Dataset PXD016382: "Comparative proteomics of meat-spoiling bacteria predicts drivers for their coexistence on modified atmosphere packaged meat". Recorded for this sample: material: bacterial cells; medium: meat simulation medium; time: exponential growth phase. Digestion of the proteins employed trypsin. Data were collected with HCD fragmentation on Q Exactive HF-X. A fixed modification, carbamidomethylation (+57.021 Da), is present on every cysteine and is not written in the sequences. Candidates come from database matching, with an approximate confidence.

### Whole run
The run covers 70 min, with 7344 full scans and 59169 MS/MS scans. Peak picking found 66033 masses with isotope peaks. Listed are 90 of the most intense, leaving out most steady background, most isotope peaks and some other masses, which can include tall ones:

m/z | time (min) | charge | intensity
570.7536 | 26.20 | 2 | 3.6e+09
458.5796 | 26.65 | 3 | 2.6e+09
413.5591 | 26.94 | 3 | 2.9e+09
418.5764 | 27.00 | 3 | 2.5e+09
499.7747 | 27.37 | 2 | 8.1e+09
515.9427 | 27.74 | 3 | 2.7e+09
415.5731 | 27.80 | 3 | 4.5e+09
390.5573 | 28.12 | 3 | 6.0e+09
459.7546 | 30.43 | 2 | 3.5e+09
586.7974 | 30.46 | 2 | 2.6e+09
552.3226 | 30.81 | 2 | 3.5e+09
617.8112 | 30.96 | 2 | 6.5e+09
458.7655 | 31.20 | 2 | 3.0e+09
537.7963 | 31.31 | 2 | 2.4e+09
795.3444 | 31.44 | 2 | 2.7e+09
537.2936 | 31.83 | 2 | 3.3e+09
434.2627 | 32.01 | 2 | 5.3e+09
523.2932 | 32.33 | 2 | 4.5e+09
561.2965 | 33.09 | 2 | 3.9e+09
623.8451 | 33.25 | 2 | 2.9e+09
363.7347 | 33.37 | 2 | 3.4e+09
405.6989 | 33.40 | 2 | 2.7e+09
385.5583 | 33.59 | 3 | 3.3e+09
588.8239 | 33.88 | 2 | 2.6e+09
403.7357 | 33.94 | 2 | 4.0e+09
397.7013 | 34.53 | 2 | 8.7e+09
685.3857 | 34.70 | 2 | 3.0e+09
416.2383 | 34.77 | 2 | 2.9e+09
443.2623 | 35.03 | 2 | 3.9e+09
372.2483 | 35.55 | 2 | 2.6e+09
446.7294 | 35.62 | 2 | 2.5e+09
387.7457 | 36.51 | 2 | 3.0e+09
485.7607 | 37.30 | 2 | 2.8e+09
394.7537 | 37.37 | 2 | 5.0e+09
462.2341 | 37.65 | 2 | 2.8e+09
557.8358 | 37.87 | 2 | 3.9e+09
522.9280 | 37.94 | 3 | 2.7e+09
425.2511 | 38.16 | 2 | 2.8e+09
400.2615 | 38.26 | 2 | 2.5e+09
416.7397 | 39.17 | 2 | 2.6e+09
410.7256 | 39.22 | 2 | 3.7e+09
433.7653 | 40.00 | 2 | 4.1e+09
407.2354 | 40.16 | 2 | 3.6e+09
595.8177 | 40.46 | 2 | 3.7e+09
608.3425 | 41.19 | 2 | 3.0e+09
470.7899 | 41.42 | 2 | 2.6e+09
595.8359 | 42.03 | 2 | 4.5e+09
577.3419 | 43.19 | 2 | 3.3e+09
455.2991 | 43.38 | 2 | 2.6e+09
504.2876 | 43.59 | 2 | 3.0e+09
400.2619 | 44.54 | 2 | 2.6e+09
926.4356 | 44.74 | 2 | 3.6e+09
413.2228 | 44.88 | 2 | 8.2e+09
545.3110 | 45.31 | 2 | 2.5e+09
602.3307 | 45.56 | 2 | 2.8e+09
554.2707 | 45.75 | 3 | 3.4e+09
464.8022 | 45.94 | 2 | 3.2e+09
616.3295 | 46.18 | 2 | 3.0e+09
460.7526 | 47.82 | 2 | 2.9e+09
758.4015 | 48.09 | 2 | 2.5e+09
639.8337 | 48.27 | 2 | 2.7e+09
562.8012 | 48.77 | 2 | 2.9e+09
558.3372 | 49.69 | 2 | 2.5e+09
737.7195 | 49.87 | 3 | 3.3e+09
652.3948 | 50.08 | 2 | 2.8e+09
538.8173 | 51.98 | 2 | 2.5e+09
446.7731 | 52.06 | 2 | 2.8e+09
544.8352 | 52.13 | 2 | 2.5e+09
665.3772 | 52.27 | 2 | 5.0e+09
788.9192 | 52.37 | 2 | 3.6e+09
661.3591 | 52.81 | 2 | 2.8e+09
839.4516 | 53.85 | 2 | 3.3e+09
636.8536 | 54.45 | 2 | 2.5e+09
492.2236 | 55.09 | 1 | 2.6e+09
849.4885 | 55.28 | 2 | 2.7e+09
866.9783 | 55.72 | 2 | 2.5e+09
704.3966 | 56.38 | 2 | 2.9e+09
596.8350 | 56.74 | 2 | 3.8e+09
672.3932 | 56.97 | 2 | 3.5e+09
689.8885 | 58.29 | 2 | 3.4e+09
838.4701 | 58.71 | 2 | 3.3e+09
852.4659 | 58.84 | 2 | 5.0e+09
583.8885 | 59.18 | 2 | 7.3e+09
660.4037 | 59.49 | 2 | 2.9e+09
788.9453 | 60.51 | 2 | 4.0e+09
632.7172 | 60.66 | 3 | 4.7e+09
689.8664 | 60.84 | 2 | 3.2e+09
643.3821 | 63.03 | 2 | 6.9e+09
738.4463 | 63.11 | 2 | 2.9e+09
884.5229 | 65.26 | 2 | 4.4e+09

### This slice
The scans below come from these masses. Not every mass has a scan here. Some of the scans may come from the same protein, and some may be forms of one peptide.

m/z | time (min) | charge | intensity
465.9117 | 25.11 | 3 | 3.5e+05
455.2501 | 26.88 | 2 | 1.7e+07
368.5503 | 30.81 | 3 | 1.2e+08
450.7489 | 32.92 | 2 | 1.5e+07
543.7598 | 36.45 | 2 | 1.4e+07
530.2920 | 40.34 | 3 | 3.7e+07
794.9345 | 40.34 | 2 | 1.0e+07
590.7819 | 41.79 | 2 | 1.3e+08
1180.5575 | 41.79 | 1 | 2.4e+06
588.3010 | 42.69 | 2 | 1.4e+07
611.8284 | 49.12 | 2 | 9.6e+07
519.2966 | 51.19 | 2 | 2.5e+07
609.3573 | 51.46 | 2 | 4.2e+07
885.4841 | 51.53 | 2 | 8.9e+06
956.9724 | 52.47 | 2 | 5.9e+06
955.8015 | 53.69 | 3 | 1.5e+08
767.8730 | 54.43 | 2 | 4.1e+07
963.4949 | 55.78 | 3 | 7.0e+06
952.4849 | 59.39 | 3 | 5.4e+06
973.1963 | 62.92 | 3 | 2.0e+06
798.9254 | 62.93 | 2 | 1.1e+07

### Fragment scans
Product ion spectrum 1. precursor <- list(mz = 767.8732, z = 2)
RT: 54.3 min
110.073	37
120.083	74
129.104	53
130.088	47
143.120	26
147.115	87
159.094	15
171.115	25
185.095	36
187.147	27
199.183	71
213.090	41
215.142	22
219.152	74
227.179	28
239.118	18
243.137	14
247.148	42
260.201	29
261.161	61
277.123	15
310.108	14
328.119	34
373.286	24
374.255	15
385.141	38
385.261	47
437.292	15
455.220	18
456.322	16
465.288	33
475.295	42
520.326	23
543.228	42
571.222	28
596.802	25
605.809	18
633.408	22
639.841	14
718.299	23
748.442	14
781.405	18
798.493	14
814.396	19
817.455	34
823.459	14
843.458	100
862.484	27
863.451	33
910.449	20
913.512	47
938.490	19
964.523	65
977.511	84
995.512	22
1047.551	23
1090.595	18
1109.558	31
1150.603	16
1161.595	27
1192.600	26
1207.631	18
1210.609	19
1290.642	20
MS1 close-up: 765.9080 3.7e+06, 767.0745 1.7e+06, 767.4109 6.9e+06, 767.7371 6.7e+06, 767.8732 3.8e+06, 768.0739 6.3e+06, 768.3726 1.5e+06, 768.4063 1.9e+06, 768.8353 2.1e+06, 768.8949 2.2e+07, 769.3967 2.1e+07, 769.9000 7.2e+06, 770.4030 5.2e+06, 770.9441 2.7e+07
Candidates, best first:
1. DPDGWFDQVTINK: confident
Protein: Cell shape-determining protein MreC (mreC, A0A1D2KDT8)
Peak labels:
- 120.083: immonium F
- 129.104: y1-H2O+
- 130.088: y1-NH3+
- 147.115: y1+
- 159.094: immonium W
- 185.095: a2+
- 213.090: b2+
- 261.161: y2+
- 310.108: b3-H2O+
- 328.119: b3+
- 385.141: b4+
- 475.295: y4+
- 543.228: a5+
- 571.222: b5+
- 718.299: b6+
- 817.455: y7+
- 964.523: y8+
- 1150.603: y9+
- 1207.631: y10+
Likely also present: IITHPNFNGNTLDNDIM(+15.99)LIK/3 at m/z 767.07, with b2+ 227.179, y2+ 260.201, y3+ 373.286, b4+ 465.288, y4+ 520.326, y5+ 633.408, y6+ 748.442, b7+ 823.459, y7+ 862.484, y8+ 977.511, y9+ 1090.595

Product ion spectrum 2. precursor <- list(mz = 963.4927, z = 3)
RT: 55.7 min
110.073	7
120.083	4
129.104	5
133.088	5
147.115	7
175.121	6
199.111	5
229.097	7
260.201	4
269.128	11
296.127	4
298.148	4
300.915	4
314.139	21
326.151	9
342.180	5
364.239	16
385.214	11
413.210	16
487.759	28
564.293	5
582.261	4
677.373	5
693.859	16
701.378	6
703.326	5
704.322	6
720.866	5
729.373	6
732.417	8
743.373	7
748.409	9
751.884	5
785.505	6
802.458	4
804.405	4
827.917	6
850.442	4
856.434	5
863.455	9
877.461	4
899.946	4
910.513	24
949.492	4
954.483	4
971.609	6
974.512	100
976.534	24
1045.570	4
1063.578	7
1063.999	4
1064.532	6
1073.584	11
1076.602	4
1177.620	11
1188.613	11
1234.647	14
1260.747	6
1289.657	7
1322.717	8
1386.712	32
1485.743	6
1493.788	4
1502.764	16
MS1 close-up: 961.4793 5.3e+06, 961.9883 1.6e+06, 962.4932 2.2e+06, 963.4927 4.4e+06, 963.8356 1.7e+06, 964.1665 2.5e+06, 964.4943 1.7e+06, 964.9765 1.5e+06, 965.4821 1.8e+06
Candidates, best first:
1. LLHPDGVMLSNGPGNPTDVPEALEM(+15.99)IR: confident
Protein: Carbamoyl phosphate synthase small chain (pyrAA, A0A1D2JX70)
Peak labels:
- 110.073: immonium H
- 175.121: y1+
- 199.111: internal-PT
- 269.128: internal-NGP
- 296.127: internal-PTD-H2O
- 314.139: internal-PTD
- 326.151: internal-NGPG
- 364.239: b3+
- 413.210: internal-PTDV
- 487.759: y8++
- 564.293: y4+
- 582.261: internal-PGNPTD
- 677.373: y5+
- 693.859: y12++
- 732.417: b7+
- 743.373: b15-NH3++
- 748.409: y6+
- 751.884: b15++
- 827.917: y15++
- 856.434: y16++
- 863.455: b8+
- 877.461: y7+
- 899.946: b18-NH3++
- 910.513: y8-CH4SO+
- 974.512: y8+
- 976.534: b9+
- 1045.570: b10-H2O+
- 1063.578: b10+
- 1073.584: y9+
- 1177.620: b11+
- 1188.613: y10+
- 1234.647: b12+
- 1289.657: y11+
- 1322.717: y12-CH4SO+
- 1386.712: y12+
- 1485.743: b15-NH3+
- 1493.788: y14-CH4SO+
- 1502.764: b15+

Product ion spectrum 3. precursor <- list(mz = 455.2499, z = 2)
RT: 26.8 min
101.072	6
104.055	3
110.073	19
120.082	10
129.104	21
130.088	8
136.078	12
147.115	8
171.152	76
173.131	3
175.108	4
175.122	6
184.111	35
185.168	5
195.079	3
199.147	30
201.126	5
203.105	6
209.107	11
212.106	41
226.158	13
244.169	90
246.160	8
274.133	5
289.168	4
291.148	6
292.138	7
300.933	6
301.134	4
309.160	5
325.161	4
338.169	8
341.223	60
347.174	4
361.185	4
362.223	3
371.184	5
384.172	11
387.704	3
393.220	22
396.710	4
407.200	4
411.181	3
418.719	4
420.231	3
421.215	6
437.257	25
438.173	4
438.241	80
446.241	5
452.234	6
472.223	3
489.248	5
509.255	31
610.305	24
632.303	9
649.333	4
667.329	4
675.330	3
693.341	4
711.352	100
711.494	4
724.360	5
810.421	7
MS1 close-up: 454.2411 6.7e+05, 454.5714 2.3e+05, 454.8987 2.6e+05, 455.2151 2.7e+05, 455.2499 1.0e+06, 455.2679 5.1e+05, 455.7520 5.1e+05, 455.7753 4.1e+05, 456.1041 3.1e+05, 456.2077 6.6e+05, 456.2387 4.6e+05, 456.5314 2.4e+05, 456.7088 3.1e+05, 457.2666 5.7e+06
Candidates, best first:
1. VVTTGYGGR: confident
Protein: Cell shape-determining protein MreC (mreC, A0A1D2KDT8)
Peak labels:
- 136.078: immonium Y
- 171.152: a2+
- 175.122: y1+
- 199.147: b2+
- 289.168: y3+
- 347.174: y7-H2O++
- 396.710: y8-H2O++
- 446.241: precursor-H2O++
- 452.234: y4+
- 509.255: y5+
- 610.305: y6+
- 693.341: y7-H2O+
- 711.352: y7+
- 810.421: y8+

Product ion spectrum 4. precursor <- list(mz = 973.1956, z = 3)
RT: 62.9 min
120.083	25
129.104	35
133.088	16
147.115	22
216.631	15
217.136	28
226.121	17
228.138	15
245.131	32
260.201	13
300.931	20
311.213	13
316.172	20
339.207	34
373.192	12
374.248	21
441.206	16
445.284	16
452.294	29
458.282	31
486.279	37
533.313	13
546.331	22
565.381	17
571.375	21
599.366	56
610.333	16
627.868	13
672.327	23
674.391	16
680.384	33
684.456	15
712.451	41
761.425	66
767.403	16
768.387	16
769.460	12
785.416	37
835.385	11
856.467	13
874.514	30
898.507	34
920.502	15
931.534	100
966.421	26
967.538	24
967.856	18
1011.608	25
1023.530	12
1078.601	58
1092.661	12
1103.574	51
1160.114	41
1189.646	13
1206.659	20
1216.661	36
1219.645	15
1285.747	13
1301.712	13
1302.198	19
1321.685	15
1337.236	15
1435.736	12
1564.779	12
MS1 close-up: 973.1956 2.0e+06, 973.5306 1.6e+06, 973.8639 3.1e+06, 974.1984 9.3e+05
Candidates, best first:
1. FPAGLLIGEIKDVENDQFGLSQTANIK: probable
Protein: Cell shape-determining protein MreC (mreC, A0A1D2KDT8)
Peak labels:
- 120.083: immonium F
- 129.104: y1-H2O+
- 147.115: y1+
- 217.136: a2+
- 226.121: internal-PAG
- 228.138: internal-NI
- 245.131: b2+
- 260.201: y2+
- 316.172: b3+
- 339.207: internal-PAGL
- 373.192: b4+
- 374.248: y3+
- 445.284: y4+
- 452.294: internal-PAGLL
- 458.282: a5+
- 486.279: b5+
- 546.331: y5+
- 565.381: internal-PAGLLI
- 599.366: b6+
- 627.868: b12++
- 674.391: y6+
- 684.456: a7+
- 712.451: b7+
- 761.425: y7+
- 769.460: b8+
- 856.467: b16++
- 874.514: y8+
- 898.507: b9+
- 920.502: b17++
- 931.534: y9+
- 1011.608: b10+
- 1078.601: y10+
- 1103.574: y20++
- 1160.114: y21++
- 1189.646: y11-NH3+
- 1206.659: y11+
- 1216.661: y22++
- 1301.712: y24++
- 1321.685: y12+
- 1337.236: y25++
- 1435.736: y13+
- 1564.779: y14+

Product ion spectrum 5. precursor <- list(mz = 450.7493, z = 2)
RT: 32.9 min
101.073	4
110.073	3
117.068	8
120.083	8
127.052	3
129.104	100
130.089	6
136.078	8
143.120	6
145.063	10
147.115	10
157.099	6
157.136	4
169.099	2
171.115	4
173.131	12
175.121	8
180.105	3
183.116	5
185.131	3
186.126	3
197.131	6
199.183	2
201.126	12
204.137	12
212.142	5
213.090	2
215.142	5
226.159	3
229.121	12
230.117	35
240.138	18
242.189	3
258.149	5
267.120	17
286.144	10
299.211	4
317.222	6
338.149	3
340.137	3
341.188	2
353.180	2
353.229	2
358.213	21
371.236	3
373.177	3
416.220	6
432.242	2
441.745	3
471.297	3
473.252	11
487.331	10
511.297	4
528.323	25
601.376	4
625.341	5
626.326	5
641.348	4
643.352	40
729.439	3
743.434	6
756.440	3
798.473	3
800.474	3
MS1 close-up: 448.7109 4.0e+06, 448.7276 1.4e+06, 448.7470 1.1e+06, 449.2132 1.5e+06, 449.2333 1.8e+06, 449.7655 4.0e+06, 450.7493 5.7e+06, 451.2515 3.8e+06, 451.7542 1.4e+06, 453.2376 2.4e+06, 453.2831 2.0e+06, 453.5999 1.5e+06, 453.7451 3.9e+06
Candidates, best first:
1. GSLDGIKPN: confident
Protein: Cell shape-determining protein MreC (mreC, A0A1D2KDT8)
Peak labels:
- 117.068: a2+
- 127.052: b2-H2O+
- 145.063: b2+
- 213.090: y2-NH3+
- 230.117: y2+
- 240.138: b3-H2O+
- 258.149: b3+
- 286.144: internal-LDG
- 299.211: internal-GIK
- 341.188: y3-NH3+
- 358.213: y3+
- 373.177: b4+
- 441.745: precursor-H2O++
- 471.297: y4+
- 511.297: y5-NH3+
- 528.323: y5+
- 625.341: y6-H2O+
- 626.326: y6-NH3+
- 643.352: y6+
- 756.440: y7+

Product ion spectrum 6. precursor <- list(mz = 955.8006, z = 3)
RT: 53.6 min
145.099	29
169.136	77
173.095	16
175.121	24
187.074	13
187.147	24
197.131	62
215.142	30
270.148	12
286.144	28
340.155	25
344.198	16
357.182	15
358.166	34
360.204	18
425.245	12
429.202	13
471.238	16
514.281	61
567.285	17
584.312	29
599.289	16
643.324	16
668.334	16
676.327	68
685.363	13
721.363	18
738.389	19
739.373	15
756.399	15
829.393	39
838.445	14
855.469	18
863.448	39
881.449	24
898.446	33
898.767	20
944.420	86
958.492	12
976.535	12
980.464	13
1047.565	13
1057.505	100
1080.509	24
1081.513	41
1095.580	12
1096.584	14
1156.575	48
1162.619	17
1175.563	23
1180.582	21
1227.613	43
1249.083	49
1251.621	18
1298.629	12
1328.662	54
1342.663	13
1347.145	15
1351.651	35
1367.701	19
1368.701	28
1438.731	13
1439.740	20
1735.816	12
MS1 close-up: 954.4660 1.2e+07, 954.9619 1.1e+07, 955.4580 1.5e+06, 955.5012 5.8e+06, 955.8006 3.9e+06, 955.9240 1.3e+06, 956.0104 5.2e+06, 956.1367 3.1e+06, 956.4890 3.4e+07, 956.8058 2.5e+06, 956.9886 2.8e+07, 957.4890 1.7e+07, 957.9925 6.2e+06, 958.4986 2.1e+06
Candidates, best first:
1. TAPVFSVQYHPESAPGPSDANYLFDR: probable
Protein: Carbamoyl phosphate synthase small chain (pyrAA, A0A1D2JX70)
Peak labels:
- 145.099: a2+
- 173.095: b2+
- 175.121: y1+
- 270.148: b3+
- 599.289: y10++
- 676.327: y12++
- 898.446: y7+
- 1175.563: y21++
- 1249.083: y22++
- 1298.629: y23++
- 1347.145: y24++
- 1351.651: y12+
- 1735.816: y16+

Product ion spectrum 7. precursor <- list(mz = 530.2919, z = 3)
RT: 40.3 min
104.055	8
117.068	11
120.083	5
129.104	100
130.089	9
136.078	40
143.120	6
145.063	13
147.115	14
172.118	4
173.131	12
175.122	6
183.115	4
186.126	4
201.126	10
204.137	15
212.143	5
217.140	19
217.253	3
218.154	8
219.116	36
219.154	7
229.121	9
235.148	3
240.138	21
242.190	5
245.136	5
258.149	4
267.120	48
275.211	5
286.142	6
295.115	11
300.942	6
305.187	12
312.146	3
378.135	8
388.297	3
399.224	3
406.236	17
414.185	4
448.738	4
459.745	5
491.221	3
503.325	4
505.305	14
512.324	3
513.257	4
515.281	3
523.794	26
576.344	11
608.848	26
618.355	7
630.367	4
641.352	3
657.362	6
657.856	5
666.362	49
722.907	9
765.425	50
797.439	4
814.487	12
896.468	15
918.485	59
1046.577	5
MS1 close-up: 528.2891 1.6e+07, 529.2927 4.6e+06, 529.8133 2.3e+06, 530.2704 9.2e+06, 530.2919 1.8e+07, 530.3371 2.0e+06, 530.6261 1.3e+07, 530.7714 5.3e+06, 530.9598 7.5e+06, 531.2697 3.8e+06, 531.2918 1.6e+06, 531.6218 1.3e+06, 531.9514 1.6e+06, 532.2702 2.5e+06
Relative to scan 5, the neutral mass is about 688.37 Da heavier. The peaks in common include that scan's b2+ and b3+. Shifted by that mass: that scan's y2+ to 918.485 (y9+ here), y3+ to 1046.577 (y10+ here).
Candidates, best first:
1. GSLDGIKPNMAVTTGK: confident
Protein: Cell shape-determining protein MreC (mreC, A0A1D2KDT8)
Peak labels:
- 104.055: immonium M
- 117.068: a2+
- 129.104: y1-H2O+
- 130.089: y1-NH3+
- 145.063: b2+
- 147.115: y1+
- 186.126: y2-H2O+
- 204.137: y2+
- 240.138: b3-H2O+
- 258.149: b3+
- 286.142: internal-LDG
- 305.187: y3+
- 406.236: y4+
- 414.185: internal-PNMA
- 459.745: y9++
- 505.305: y5+
- 513.257: internal-PNMAV
- 515.281: y10-NH3++
- 523.794: y10++
- 576.344: y6+
- 608.848: y12++
- 657.362: y13-H2O++
- 657.856: y13-NH3++
- 666.362: y13++
- 722.907: y14++
- 918.485: y9+
- 1046.577: y10+
Likely also present: YMFDDLKK/2 at m/z 530.27, with y2+ 275.211, b2+ 295.115, y3+ 388.297, y4+ 503.325, y5+ 618.355, y6+ 765.425, y7+ 896.468

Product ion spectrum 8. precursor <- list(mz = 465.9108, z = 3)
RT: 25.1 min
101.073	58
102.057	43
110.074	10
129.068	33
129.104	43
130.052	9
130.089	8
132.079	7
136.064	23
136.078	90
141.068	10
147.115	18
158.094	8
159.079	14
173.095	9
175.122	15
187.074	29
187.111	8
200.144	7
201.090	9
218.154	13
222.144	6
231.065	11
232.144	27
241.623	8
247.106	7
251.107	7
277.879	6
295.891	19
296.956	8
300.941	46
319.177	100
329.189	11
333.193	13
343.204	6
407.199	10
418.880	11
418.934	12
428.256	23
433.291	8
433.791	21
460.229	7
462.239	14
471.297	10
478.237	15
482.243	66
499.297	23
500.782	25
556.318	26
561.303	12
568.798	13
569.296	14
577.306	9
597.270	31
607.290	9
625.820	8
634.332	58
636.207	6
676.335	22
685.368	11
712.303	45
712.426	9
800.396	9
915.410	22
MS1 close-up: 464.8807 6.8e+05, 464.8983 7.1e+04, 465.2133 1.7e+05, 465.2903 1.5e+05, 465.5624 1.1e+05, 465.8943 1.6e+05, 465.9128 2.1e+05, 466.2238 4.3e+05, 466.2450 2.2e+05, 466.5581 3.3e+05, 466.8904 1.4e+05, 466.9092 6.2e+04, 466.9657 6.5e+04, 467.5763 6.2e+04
Candidates, best first:
1. GANH(+15.99)PVKDVETGR: likely
Protein: Carbamoyl phosphate synthase small chain (pyrAA, A0A1D2JX70), if the peptide is right
Peak labels:
- 101.073: a2+
- 102.057: immonium E
- 110.074: immonium H
- 129.068: b2+
- 158.094: y1-NH3+
- 175.122: y1+
- 232.144: y2+
- 333.193: y3+
- 343.204: internal-VKD
- 460.229: precursor-NH3+++
- 462.239: y4+
- 500.782: y9++
- 561.303: y5+
- 568.798: y10-NH3++
- 569.296: y10-NH3++ M+1
- 577.306: y10++
- 625.820: y11-NH3++
- 634.332: y11++
- 676.335: y6+

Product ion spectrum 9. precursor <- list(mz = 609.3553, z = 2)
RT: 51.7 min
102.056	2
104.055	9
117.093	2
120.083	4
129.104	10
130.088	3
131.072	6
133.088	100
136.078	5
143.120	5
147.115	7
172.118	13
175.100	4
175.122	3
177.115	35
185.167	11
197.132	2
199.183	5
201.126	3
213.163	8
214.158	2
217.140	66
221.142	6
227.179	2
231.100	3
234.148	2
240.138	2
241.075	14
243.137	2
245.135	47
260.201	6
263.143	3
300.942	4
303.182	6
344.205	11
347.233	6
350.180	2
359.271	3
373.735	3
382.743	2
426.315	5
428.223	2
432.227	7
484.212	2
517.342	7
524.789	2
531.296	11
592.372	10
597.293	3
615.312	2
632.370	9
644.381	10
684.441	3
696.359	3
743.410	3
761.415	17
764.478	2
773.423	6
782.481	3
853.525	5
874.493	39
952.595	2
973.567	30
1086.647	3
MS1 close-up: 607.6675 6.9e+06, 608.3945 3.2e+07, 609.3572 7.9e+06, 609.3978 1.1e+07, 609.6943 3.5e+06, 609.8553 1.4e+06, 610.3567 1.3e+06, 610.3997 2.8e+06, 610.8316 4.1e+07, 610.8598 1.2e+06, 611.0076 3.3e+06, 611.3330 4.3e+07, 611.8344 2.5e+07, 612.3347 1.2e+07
Candidates, best first:
1. MLVLEDGTVLK: confident
Protein: Carbamoyl phosphate synthase small chain (pyrAA, A0A1D2JX70)
Peak labels:
- 102.056: immonium E
- 104.055: immonium M
- 129.104: y1-H2O+
- 130.088: y1-NH3+
- 147.115: y1+
- 185.167: internal-LV-CO
- 201.126: internal-TV
- 213.163: internal-LV
- 217.140: a2+
- 243.137: internal-LE
- 245.135: b2+
- 260.201: y2+
- 344.205: b3+
- 359.271: y3+
- 517.342: y5+
- 632.370: y6+
- 743.410: y7-H2O+
- 761.415: y7+
- 874.493: y8+
- 973.567: y9+
- 1086.647: y10+

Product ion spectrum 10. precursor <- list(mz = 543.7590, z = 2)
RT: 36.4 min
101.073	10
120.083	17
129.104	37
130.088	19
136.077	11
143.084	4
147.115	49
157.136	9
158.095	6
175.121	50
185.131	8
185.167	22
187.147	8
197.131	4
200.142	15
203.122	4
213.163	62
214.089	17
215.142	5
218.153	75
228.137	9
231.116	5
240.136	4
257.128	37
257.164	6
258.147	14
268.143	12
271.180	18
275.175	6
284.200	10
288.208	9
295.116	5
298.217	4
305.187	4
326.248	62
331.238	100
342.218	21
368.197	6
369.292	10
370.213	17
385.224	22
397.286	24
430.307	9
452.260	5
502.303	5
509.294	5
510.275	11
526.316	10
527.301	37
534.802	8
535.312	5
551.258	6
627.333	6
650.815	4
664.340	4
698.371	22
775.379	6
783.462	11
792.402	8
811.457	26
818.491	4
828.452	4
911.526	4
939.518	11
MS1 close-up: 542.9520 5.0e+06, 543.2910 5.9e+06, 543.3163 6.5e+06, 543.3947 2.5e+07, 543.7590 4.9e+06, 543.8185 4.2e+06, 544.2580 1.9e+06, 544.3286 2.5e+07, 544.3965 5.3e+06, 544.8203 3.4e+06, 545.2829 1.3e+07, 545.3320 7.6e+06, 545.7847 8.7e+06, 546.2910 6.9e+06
Candidates, best first:
1. FM(+15.99)QLMDSAK: confident
Protein: Carbamoyl phosphate synthase small chain (pyrAA, A0A1D2JX70)
Peak labels:
- 101.073: immonium Q
- 120.083: immonium F
- 129.104: y1-H2O+
- 130.088: y1-NH3+
- 147.115: y1+
- 200.142: y2-H2O+
- 218.153: y2+
- 231.116: b2-CH4SO+
- 295.116: b2+
- 305.187: y3+
- 551.258: y5+
- 664.340: y6+
- 775.379: y7-NH3+
- 792.402: y7+

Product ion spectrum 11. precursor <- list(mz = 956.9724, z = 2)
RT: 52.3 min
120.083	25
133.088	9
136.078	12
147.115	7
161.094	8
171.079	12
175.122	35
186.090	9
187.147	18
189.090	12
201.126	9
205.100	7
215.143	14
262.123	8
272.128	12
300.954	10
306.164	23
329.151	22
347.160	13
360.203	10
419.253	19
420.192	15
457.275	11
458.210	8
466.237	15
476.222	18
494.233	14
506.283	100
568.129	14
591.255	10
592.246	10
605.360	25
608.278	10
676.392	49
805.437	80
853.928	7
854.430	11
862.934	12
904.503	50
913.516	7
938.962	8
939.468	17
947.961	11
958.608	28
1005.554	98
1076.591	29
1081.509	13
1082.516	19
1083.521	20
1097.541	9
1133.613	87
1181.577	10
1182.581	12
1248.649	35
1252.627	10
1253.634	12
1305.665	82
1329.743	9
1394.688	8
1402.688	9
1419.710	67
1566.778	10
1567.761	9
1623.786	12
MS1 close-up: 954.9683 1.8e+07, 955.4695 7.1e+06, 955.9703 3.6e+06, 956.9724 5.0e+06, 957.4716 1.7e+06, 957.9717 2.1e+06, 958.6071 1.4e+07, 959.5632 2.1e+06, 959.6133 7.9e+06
Candidates, best first:
1. TSTGFNGDGATVEAVSLMR: confident
Protein: Deoxyribose-phosphate aldolase (deoC, A0A1D2KKX9)
Peak labels:
- 120.083: immonium F
- 161.094: a2+
- 171.079: b2-H2O+
- 175.122: y1+
- 189.090: b2+
- 201.126: internal-TV
- 205.100: internal-GF
- 262.123: internal-FN
- 272.128: b3-H2O+
- 306.164: y2+
- 329.151: b4-H2O+
- 347.160: b4+
- 419.253: y3+
- 420.192: internal-TGFN
- 466.237: a5+
- 476.222: b5-H2O+
- 494.233: b5+
- 506.283: y4+
- 591.255: b6-NH3+
- 608.278: b6+
- 676.392: y6+
- 805.437: y7+
- 853.928: y17-H2O++
- 854.430: y17-H2O++ M+1
- 862.934: y17++
- 904.503: y8+
- 947.961: precursor-H2O++
- 1005.554: y9+
- 1076.591: y10+
- 1133.613: y11+
- 1248.649: y12+
- 1305.665: y13+
- 1402.688: y14-NH3+
- 1419.710: y14+
- 1566.778: y15+

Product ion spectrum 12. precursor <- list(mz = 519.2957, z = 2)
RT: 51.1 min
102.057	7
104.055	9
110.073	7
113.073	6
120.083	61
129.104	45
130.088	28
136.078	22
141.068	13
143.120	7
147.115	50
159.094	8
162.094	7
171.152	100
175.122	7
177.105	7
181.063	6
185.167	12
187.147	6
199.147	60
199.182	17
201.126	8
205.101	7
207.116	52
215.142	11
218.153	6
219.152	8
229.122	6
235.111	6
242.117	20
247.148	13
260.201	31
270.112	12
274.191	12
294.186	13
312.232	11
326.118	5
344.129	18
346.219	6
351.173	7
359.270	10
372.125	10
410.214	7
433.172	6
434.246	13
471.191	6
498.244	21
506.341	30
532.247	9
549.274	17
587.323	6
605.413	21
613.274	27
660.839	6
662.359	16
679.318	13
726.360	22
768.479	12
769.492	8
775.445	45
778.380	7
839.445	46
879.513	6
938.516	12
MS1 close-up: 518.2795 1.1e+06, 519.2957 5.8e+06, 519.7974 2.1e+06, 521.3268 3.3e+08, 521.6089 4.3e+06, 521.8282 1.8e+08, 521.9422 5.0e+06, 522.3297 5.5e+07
Candidates, best first:
1. VVLIDFGM(+15.99)K: confident
Protein: Carbamoyl phosphate synthase small chain (pyrAA, A0A1D2JX70)
Peak labels:
- 104.055: immonium M
- 120.083: immonium F
- 129.104: y1-H2O+
- 130.088: y1-NH3+
- 147.115: y1+
- 171.152: a2+
- 177.105: internal-FG-CO
- 199.147: b2+
- 201.126: internal-ID-CO
- 205.101: internal-FG
- 229.122: internal-ID
- 312.232: b3+
- 351.173: y3+
- 434.246: y4-CH4SO+
- 498.244: y4+
- 549.274: y5-CH4SO+
- 613.274: y5+
- 662.359: y6-CH4SO+
- 726.360: y6+
- 775.445: y7-CH4SO+
- 839.445: y7+
- 938.516: y8+

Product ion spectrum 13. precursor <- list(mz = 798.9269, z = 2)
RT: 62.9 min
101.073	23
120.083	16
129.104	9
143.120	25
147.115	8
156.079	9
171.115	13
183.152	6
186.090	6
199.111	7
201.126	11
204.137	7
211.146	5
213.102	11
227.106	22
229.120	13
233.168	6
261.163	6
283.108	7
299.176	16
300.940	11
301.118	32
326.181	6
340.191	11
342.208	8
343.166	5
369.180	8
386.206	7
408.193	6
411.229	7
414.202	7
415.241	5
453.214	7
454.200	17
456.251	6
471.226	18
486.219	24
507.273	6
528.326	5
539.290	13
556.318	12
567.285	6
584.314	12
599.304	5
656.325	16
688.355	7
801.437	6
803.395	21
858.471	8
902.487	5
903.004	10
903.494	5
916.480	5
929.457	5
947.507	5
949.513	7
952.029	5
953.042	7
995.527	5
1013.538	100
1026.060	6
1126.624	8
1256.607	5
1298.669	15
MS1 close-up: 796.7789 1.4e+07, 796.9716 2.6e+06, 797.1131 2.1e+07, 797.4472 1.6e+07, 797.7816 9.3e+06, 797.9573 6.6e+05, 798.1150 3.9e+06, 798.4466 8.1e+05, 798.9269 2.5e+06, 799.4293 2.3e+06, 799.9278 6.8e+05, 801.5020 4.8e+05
Candidates, best first:
1. GIQGDIPIFGICLGH: confident
Protein: Carbamoyl phosphate synthase small chain (pyrAA, A0A1D2JX70)
Peak labels:
- 101.073: immonium Q
- 120.083: immonium F
- 143.120: a2+
- 156.079: y1+
- 171.115: b2+
- 183.152: internal-IP-CO
- 186.090: internal-QG
- 201.126: internal-DI-CO
- 211.146: internal-IP
- 213.102: y2+
- 229.120: internal-DI
- 233.168: internal-IF-CO
- 261.163: internal-IF
- 299.176: b3+
- 301.118: internal-QGD
- 414.202: internal-IQGD
- 415.241: internal-PIFG
- 453.214: b5-H2O+
- 454.200: b5-NH3+
- 471.226: b5+
- 486.219: y4+
- 507.273: y9++
- 528.326: internal-PIFGI
- 556.318: a6+
- 567.285: b6-NH3+
- 584.314: b6+
- 599.304: y5+
- 656.325: y6+
- 688.355: internal-PIFGIC
- 803.395: y7+
- 916.480: y8+
- 1013.538: y9+
- 1126.624: y10+
- 1298.669: y12+

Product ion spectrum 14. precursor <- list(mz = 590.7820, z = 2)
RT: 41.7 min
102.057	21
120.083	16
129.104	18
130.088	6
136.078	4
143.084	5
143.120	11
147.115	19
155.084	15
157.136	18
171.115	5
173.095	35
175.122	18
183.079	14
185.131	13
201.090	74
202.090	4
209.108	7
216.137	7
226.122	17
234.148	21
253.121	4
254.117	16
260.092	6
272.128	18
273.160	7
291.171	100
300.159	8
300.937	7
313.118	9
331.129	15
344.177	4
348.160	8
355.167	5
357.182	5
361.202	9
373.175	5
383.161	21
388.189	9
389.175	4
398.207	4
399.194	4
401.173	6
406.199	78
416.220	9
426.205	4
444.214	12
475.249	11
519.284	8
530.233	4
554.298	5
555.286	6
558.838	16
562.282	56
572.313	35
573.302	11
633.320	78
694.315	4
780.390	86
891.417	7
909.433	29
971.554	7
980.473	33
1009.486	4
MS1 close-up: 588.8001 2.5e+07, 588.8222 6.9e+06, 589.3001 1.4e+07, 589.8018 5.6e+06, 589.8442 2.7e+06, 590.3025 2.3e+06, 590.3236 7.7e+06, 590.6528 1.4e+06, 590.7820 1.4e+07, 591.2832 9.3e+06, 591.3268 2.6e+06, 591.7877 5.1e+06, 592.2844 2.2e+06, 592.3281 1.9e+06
Candidates, best first:
1. EAAEFASNWR: confident
Protein: Carbamoyl phosphate synthase small chain (pyrAA, A0A1D2JX70)
Peak labels:
- 102.057: a1+
- 120.083: immonium F
- 143.084: internal-AA
- 173.095: a2+
- 175.122: y1+
- 183.079: b2-H2O+
- 201.090: b2+
- 254.117: b3-H2O+
- 272.128: b3+
- 344.177: y2-NH3+
- 348.160: internal-AEF
- 361.202: y2+
- 373.175: a4+
- 383.161: b4-H2O+
- 401.173: b4+
- 475.249: y3+
- 530.233: b5-H2O+
- 562.282: y4+
- 633.320: y5+
- 780.390: y6+
- 891.417: y7-H2O+
- 909.433: y7+
- 980.473: y8+

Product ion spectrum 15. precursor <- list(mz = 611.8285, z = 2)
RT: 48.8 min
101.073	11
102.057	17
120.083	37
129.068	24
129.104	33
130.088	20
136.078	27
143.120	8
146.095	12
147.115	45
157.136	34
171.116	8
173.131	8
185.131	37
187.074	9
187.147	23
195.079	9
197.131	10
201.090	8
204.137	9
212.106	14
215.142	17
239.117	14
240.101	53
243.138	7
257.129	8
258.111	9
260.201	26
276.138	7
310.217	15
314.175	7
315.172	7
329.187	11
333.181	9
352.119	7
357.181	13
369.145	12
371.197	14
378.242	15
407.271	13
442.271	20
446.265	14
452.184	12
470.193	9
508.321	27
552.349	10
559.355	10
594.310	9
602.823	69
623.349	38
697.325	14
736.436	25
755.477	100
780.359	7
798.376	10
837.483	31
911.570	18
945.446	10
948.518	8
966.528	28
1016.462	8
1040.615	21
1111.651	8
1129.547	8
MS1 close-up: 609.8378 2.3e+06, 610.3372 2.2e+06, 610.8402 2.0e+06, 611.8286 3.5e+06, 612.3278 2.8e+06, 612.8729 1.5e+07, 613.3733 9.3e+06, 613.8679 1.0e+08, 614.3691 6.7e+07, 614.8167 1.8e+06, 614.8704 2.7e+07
Candidates, best first:
1. QQETLDTFLK: confident
Protein: Carbamoyl phosphate synthase small chain (pyrAA, A0A1D2JX70)
Peak labels:
- 101.073: a1+
- 102.057: immonium E
- 120.083: immonium F
- 129.104: y1-H2O+
- 130.088: y1-NH3+
- 147.115: y1+
- 187.147: internal-TL-CO
- 197.131: internal-TL-H2O
- 215.142: internal-TL
- 239.117: b2-H2O+
- 240.101: b2-NH3+
- 257.129: b2+
- 258.111: internal-QE
- 260.201: y2+
- 369.145: b3-NH3+
- 407.271: y3+
- 470.193: b4-NH3+
- 508.321: y4+
- 602.823: precursor-H2O++
- 623.349: y5+
- 697.325: b6-H2O+
- 736.436: y6+
- 798.376: b7-H2O+
- 837.483: y7+
- 945.446: b8-H2O+
- 948.518: y8-H2O+
- 966.528: y8+

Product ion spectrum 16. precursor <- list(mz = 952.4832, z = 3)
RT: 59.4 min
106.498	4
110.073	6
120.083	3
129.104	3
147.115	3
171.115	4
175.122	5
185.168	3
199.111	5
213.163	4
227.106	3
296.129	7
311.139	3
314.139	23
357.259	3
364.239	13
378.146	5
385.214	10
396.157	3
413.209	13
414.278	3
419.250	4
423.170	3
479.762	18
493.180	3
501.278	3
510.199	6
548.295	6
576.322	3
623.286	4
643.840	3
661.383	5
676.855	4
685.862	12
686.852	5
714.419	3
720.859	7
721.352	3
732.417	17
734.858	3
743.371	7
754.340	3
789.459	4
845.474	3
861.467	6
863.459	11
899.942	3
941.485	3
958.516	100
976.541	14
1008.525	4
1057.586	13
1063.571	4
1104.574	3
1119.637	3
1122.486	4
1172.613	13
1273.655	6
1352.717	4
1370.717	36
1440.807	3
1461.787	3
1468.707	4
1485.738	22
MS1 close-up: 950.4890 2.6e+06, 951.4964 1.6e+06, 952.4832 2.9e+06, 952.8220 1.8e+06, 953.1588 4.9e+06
Candidates, best first:
1. LLHPDGVMLSNGPGN(-17.03)PTDVPEALEMIR: unlikely
2. LLHPDGVMLSN(-17.03)GPGNPTDVPEALEMIR: unlikely
Protein: Carbamoyl phosphate synthase small chain (pyrAA, A0A1D2JX70), if the peptide is right
Peak labels (top candidate):
- 110.073: immonium H
- 171.115: internal-PT-CO
- 175.122: y1+
- 199.111: internal-PT
- 227.106: internal-PE
- 296.129: internal-N(-17.03)PT
- 314.139: internal-PTD
- 364.239: b3+
- 413.209: internal-PTDV
- 419.250: y3+
- 479.762: y8++
- 548.295: y4+
- 576.322: b5+
- 661.383: y5+
- 676.855: y12-H2O++
- 685.862: y12++
- 732.417: b7+
- 734.858: b15-NH3++
- 743.371: b15++
- 861.467: y7+
- 863.459: b8+
- 899.942: b18++
- 941.485: y8-NH3+
- 958.516: y8+
- 976.541: b9+
- 1057.586: y9+
- 1063.571: b10+
- 1172.613: y10+
- 1273.655: y11+
- 1352.717: y12-H2O+
- 1370.717: y12+
- 1468.707: b15-NH3+
- 1485.738: b15+

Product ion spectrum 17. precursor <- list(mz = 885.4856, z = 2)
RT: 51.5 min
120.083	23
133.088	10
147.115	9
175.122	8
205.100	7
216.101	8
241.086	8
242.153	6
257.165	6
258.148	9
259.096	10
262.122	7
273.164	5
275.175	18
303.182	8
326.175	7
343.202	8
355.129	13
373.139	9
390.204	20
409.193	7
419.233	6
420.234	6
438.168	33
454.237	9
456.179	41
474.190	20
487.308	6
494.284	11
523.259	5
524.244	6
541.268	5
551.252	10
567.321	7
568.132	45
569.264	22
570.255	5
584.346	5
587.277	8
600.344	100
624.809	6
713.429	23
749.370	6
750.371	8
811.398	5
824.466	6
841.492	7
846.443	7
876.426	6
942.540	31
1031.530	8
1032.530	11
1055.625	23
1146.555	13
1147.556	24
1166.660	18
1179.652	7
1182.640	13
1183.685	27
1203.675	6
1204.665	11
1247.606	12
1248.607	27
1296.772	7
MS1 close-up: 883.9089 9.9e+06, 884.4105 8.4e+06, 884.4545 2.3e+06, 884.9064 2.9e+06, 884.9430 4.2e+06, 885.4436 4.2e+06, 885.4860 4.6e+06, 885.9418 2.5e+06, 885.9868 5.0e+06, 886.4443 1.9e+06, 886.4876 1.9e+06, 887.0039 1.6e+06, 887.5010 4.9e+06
Candidates, best first:
1. EENTIQLTQLPIDQK: probable
Protein: Cell shape-determining protein MreC (mreC, A0A1D2KDT8)
Peak labels:
- 147.115: y1+
- 216.101: internal-NT
- 241.086: b2-H2O+
- 242.153: internal-IQ
- 257.165: y2-H2O+
- 258.148: y2-NH3+
- 259.096: b2+
- 275.175: y2+
- 326.175: internal-PID
- 343.202: internal-TIQ
- 355.129: b3-H2O+
- 373.139: b3+
- 390.204: y3+
- 454.237: internal-PIDQ
- 456.179: b4-H2O+
- 474.190: b4+
- 569.264: b5-H2O+
- 570.255: b5-NH3+
- 587.277: b5+
- 600.344: y5+
- 713.429: y6+
- 811.398: b7-NH3+
- 824.466: y7-NH3+
- 841.492: y7+
- 942.540: y8+
- 1055.625: y9+
- 1166.660: y10-NH3+
- 1183.685: y10+
- 1296.772: y11+

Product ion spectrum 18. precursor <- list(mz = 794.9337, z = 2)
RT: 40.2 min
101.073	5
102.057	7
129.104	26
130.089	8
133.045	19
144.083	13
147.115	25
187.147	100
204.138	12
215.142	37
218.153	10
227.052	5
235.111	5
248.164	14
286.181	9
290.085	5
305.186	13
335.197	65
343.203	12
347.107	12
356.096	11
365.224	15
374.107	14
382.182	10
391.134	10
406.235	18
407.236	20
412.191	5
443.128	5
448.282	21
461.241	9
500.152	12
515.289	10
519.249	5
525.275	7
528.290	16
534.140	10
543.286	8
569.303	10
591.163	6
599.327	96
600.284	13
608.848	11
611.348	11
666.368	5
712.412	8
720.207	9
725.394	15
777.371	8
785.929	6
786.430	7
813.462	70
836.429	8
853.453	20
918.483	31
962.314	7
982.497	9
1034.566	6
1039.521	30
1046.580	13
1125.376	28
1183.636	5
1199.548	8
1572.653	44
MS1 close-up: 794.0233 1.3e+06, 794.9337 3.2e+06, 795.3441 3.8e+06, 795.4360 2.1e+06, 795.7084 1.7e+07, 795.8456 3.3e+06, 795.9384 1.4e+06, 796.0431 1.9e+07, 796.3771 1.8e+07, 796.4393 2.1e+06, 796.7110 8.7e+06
The same neutral mass as scan 7, in a different charge state and at about the same time. Shared peaks include scan 7's y1+, y2+, y3+, y4+, y9+, y10+, y12++ and y13++.
Candidates, best first:
1. GSLDGIKPNMAVTTGK: probable
Protein: Cell shape-determining protein MreC (mreC, A0A1D2KDT8)
Peak labels:
- 129.104: y1-H2O+
- 130.089: y1-NH3+
- 147.115: y1+
- 204.138: y2+
- 305.186: y3+
- 406.235: y4+
- 412.191: b5-H2O+
- 515.289: a6+
- 525.275: b6-H2O+
- 543.286: b6+
- 608.848: y12++
- 666.368: y13++
- 785.929: precursor-H2O++
- 786.430: precursor-H2O++ M+1
- 918.483: y9+
- 1046.580: y10+
- 1183.636: b12+
Likely also present: CTECGEQNYISTK/2 at m/z 795.34, with y2+ 248.164, y3+ 335.197, b3+ 391.134, y4+ 448.282, y5+ 611.348, y6+ 725.394, y7+ 853.453, y8+ 982.497, y9+ 1039.521, y10+ 1199.548

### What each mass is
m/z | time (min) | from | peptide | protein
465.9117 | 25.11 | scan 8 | GANH(+15.99)PVKDVETGR (uncertain) | pyrAA, if the peptide is right
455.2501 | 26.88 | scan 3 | VVTTGYGGR | mreC
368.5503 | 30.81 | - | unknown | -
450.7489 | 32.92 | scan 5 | GSLDGIKPN | mreC
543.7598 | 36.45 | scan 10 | FM(+15.99)QLMDSAK | pyrAA
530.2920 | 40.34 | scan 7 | GSLDGIKPNMAVTTGK | mreC
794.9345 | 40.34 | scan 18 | GSLDGIKPNMAVTTGK | mreC
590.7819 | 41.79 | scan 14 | EAAEFASNWR | pyrAA
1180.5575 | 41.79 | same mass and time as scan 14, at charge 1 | EAAEFASNWR | pyrAA
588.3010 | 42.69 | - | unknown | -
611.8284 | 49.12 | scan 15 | QQETLDTFLK | pyrAA
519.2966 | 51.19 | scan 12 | VVLIDFGM(+15.99)K | pyrAA
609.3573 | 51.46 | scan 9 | MLVLEDGTVLK | pyrAA
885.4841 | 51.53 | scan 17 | EENTIQLTQLPIDQK | mreC
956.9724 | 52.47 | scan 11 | TSTGFNGDGATVEAVSLMR | deoC
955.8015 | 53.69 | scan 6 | TAPVFSVQYHPESAPGPSDANYLFDR | pyrAA
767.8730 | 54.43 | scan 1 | DPDGWFDQVTINK | mreC
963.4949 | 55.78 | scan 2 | LLHPDGVMLSNGPGNPTDVPEALEM(+15.99)IR | pyrAA
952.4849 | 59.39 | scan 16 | LLHPDGVMLSNGPGN(-17.03)PTDVPEALEMIR (only a guess) | pyrAA, if the peptide is right
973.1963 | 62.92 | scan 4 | FPAGLLIGEIKDVENDQFGLSQTANIK | mreC
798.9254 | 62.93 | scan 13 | GIQGDIPIFGICLGH | pyrAA

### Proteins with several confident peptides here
- Scans 1, 3, 4, 5, 7, 17 and 18: 6 peptides of Cell shape-determining protein MreC (mreC, A0A1D2KDT8). These scans cover residues 127-155, 205-219 and 226-261 of its 283 residues.
- Scans 2, 6, 9, 10, 12, 13, 14 and 15: 8 peptides of Carbamoyl phosphate synthase small chain (pyrAA, A0A1D2JX70). These scans cover residues 5-15, 83-102, 173-181, 209-250 and 323-357 of its 363 residues. Scans 8 and 16 may belong here too.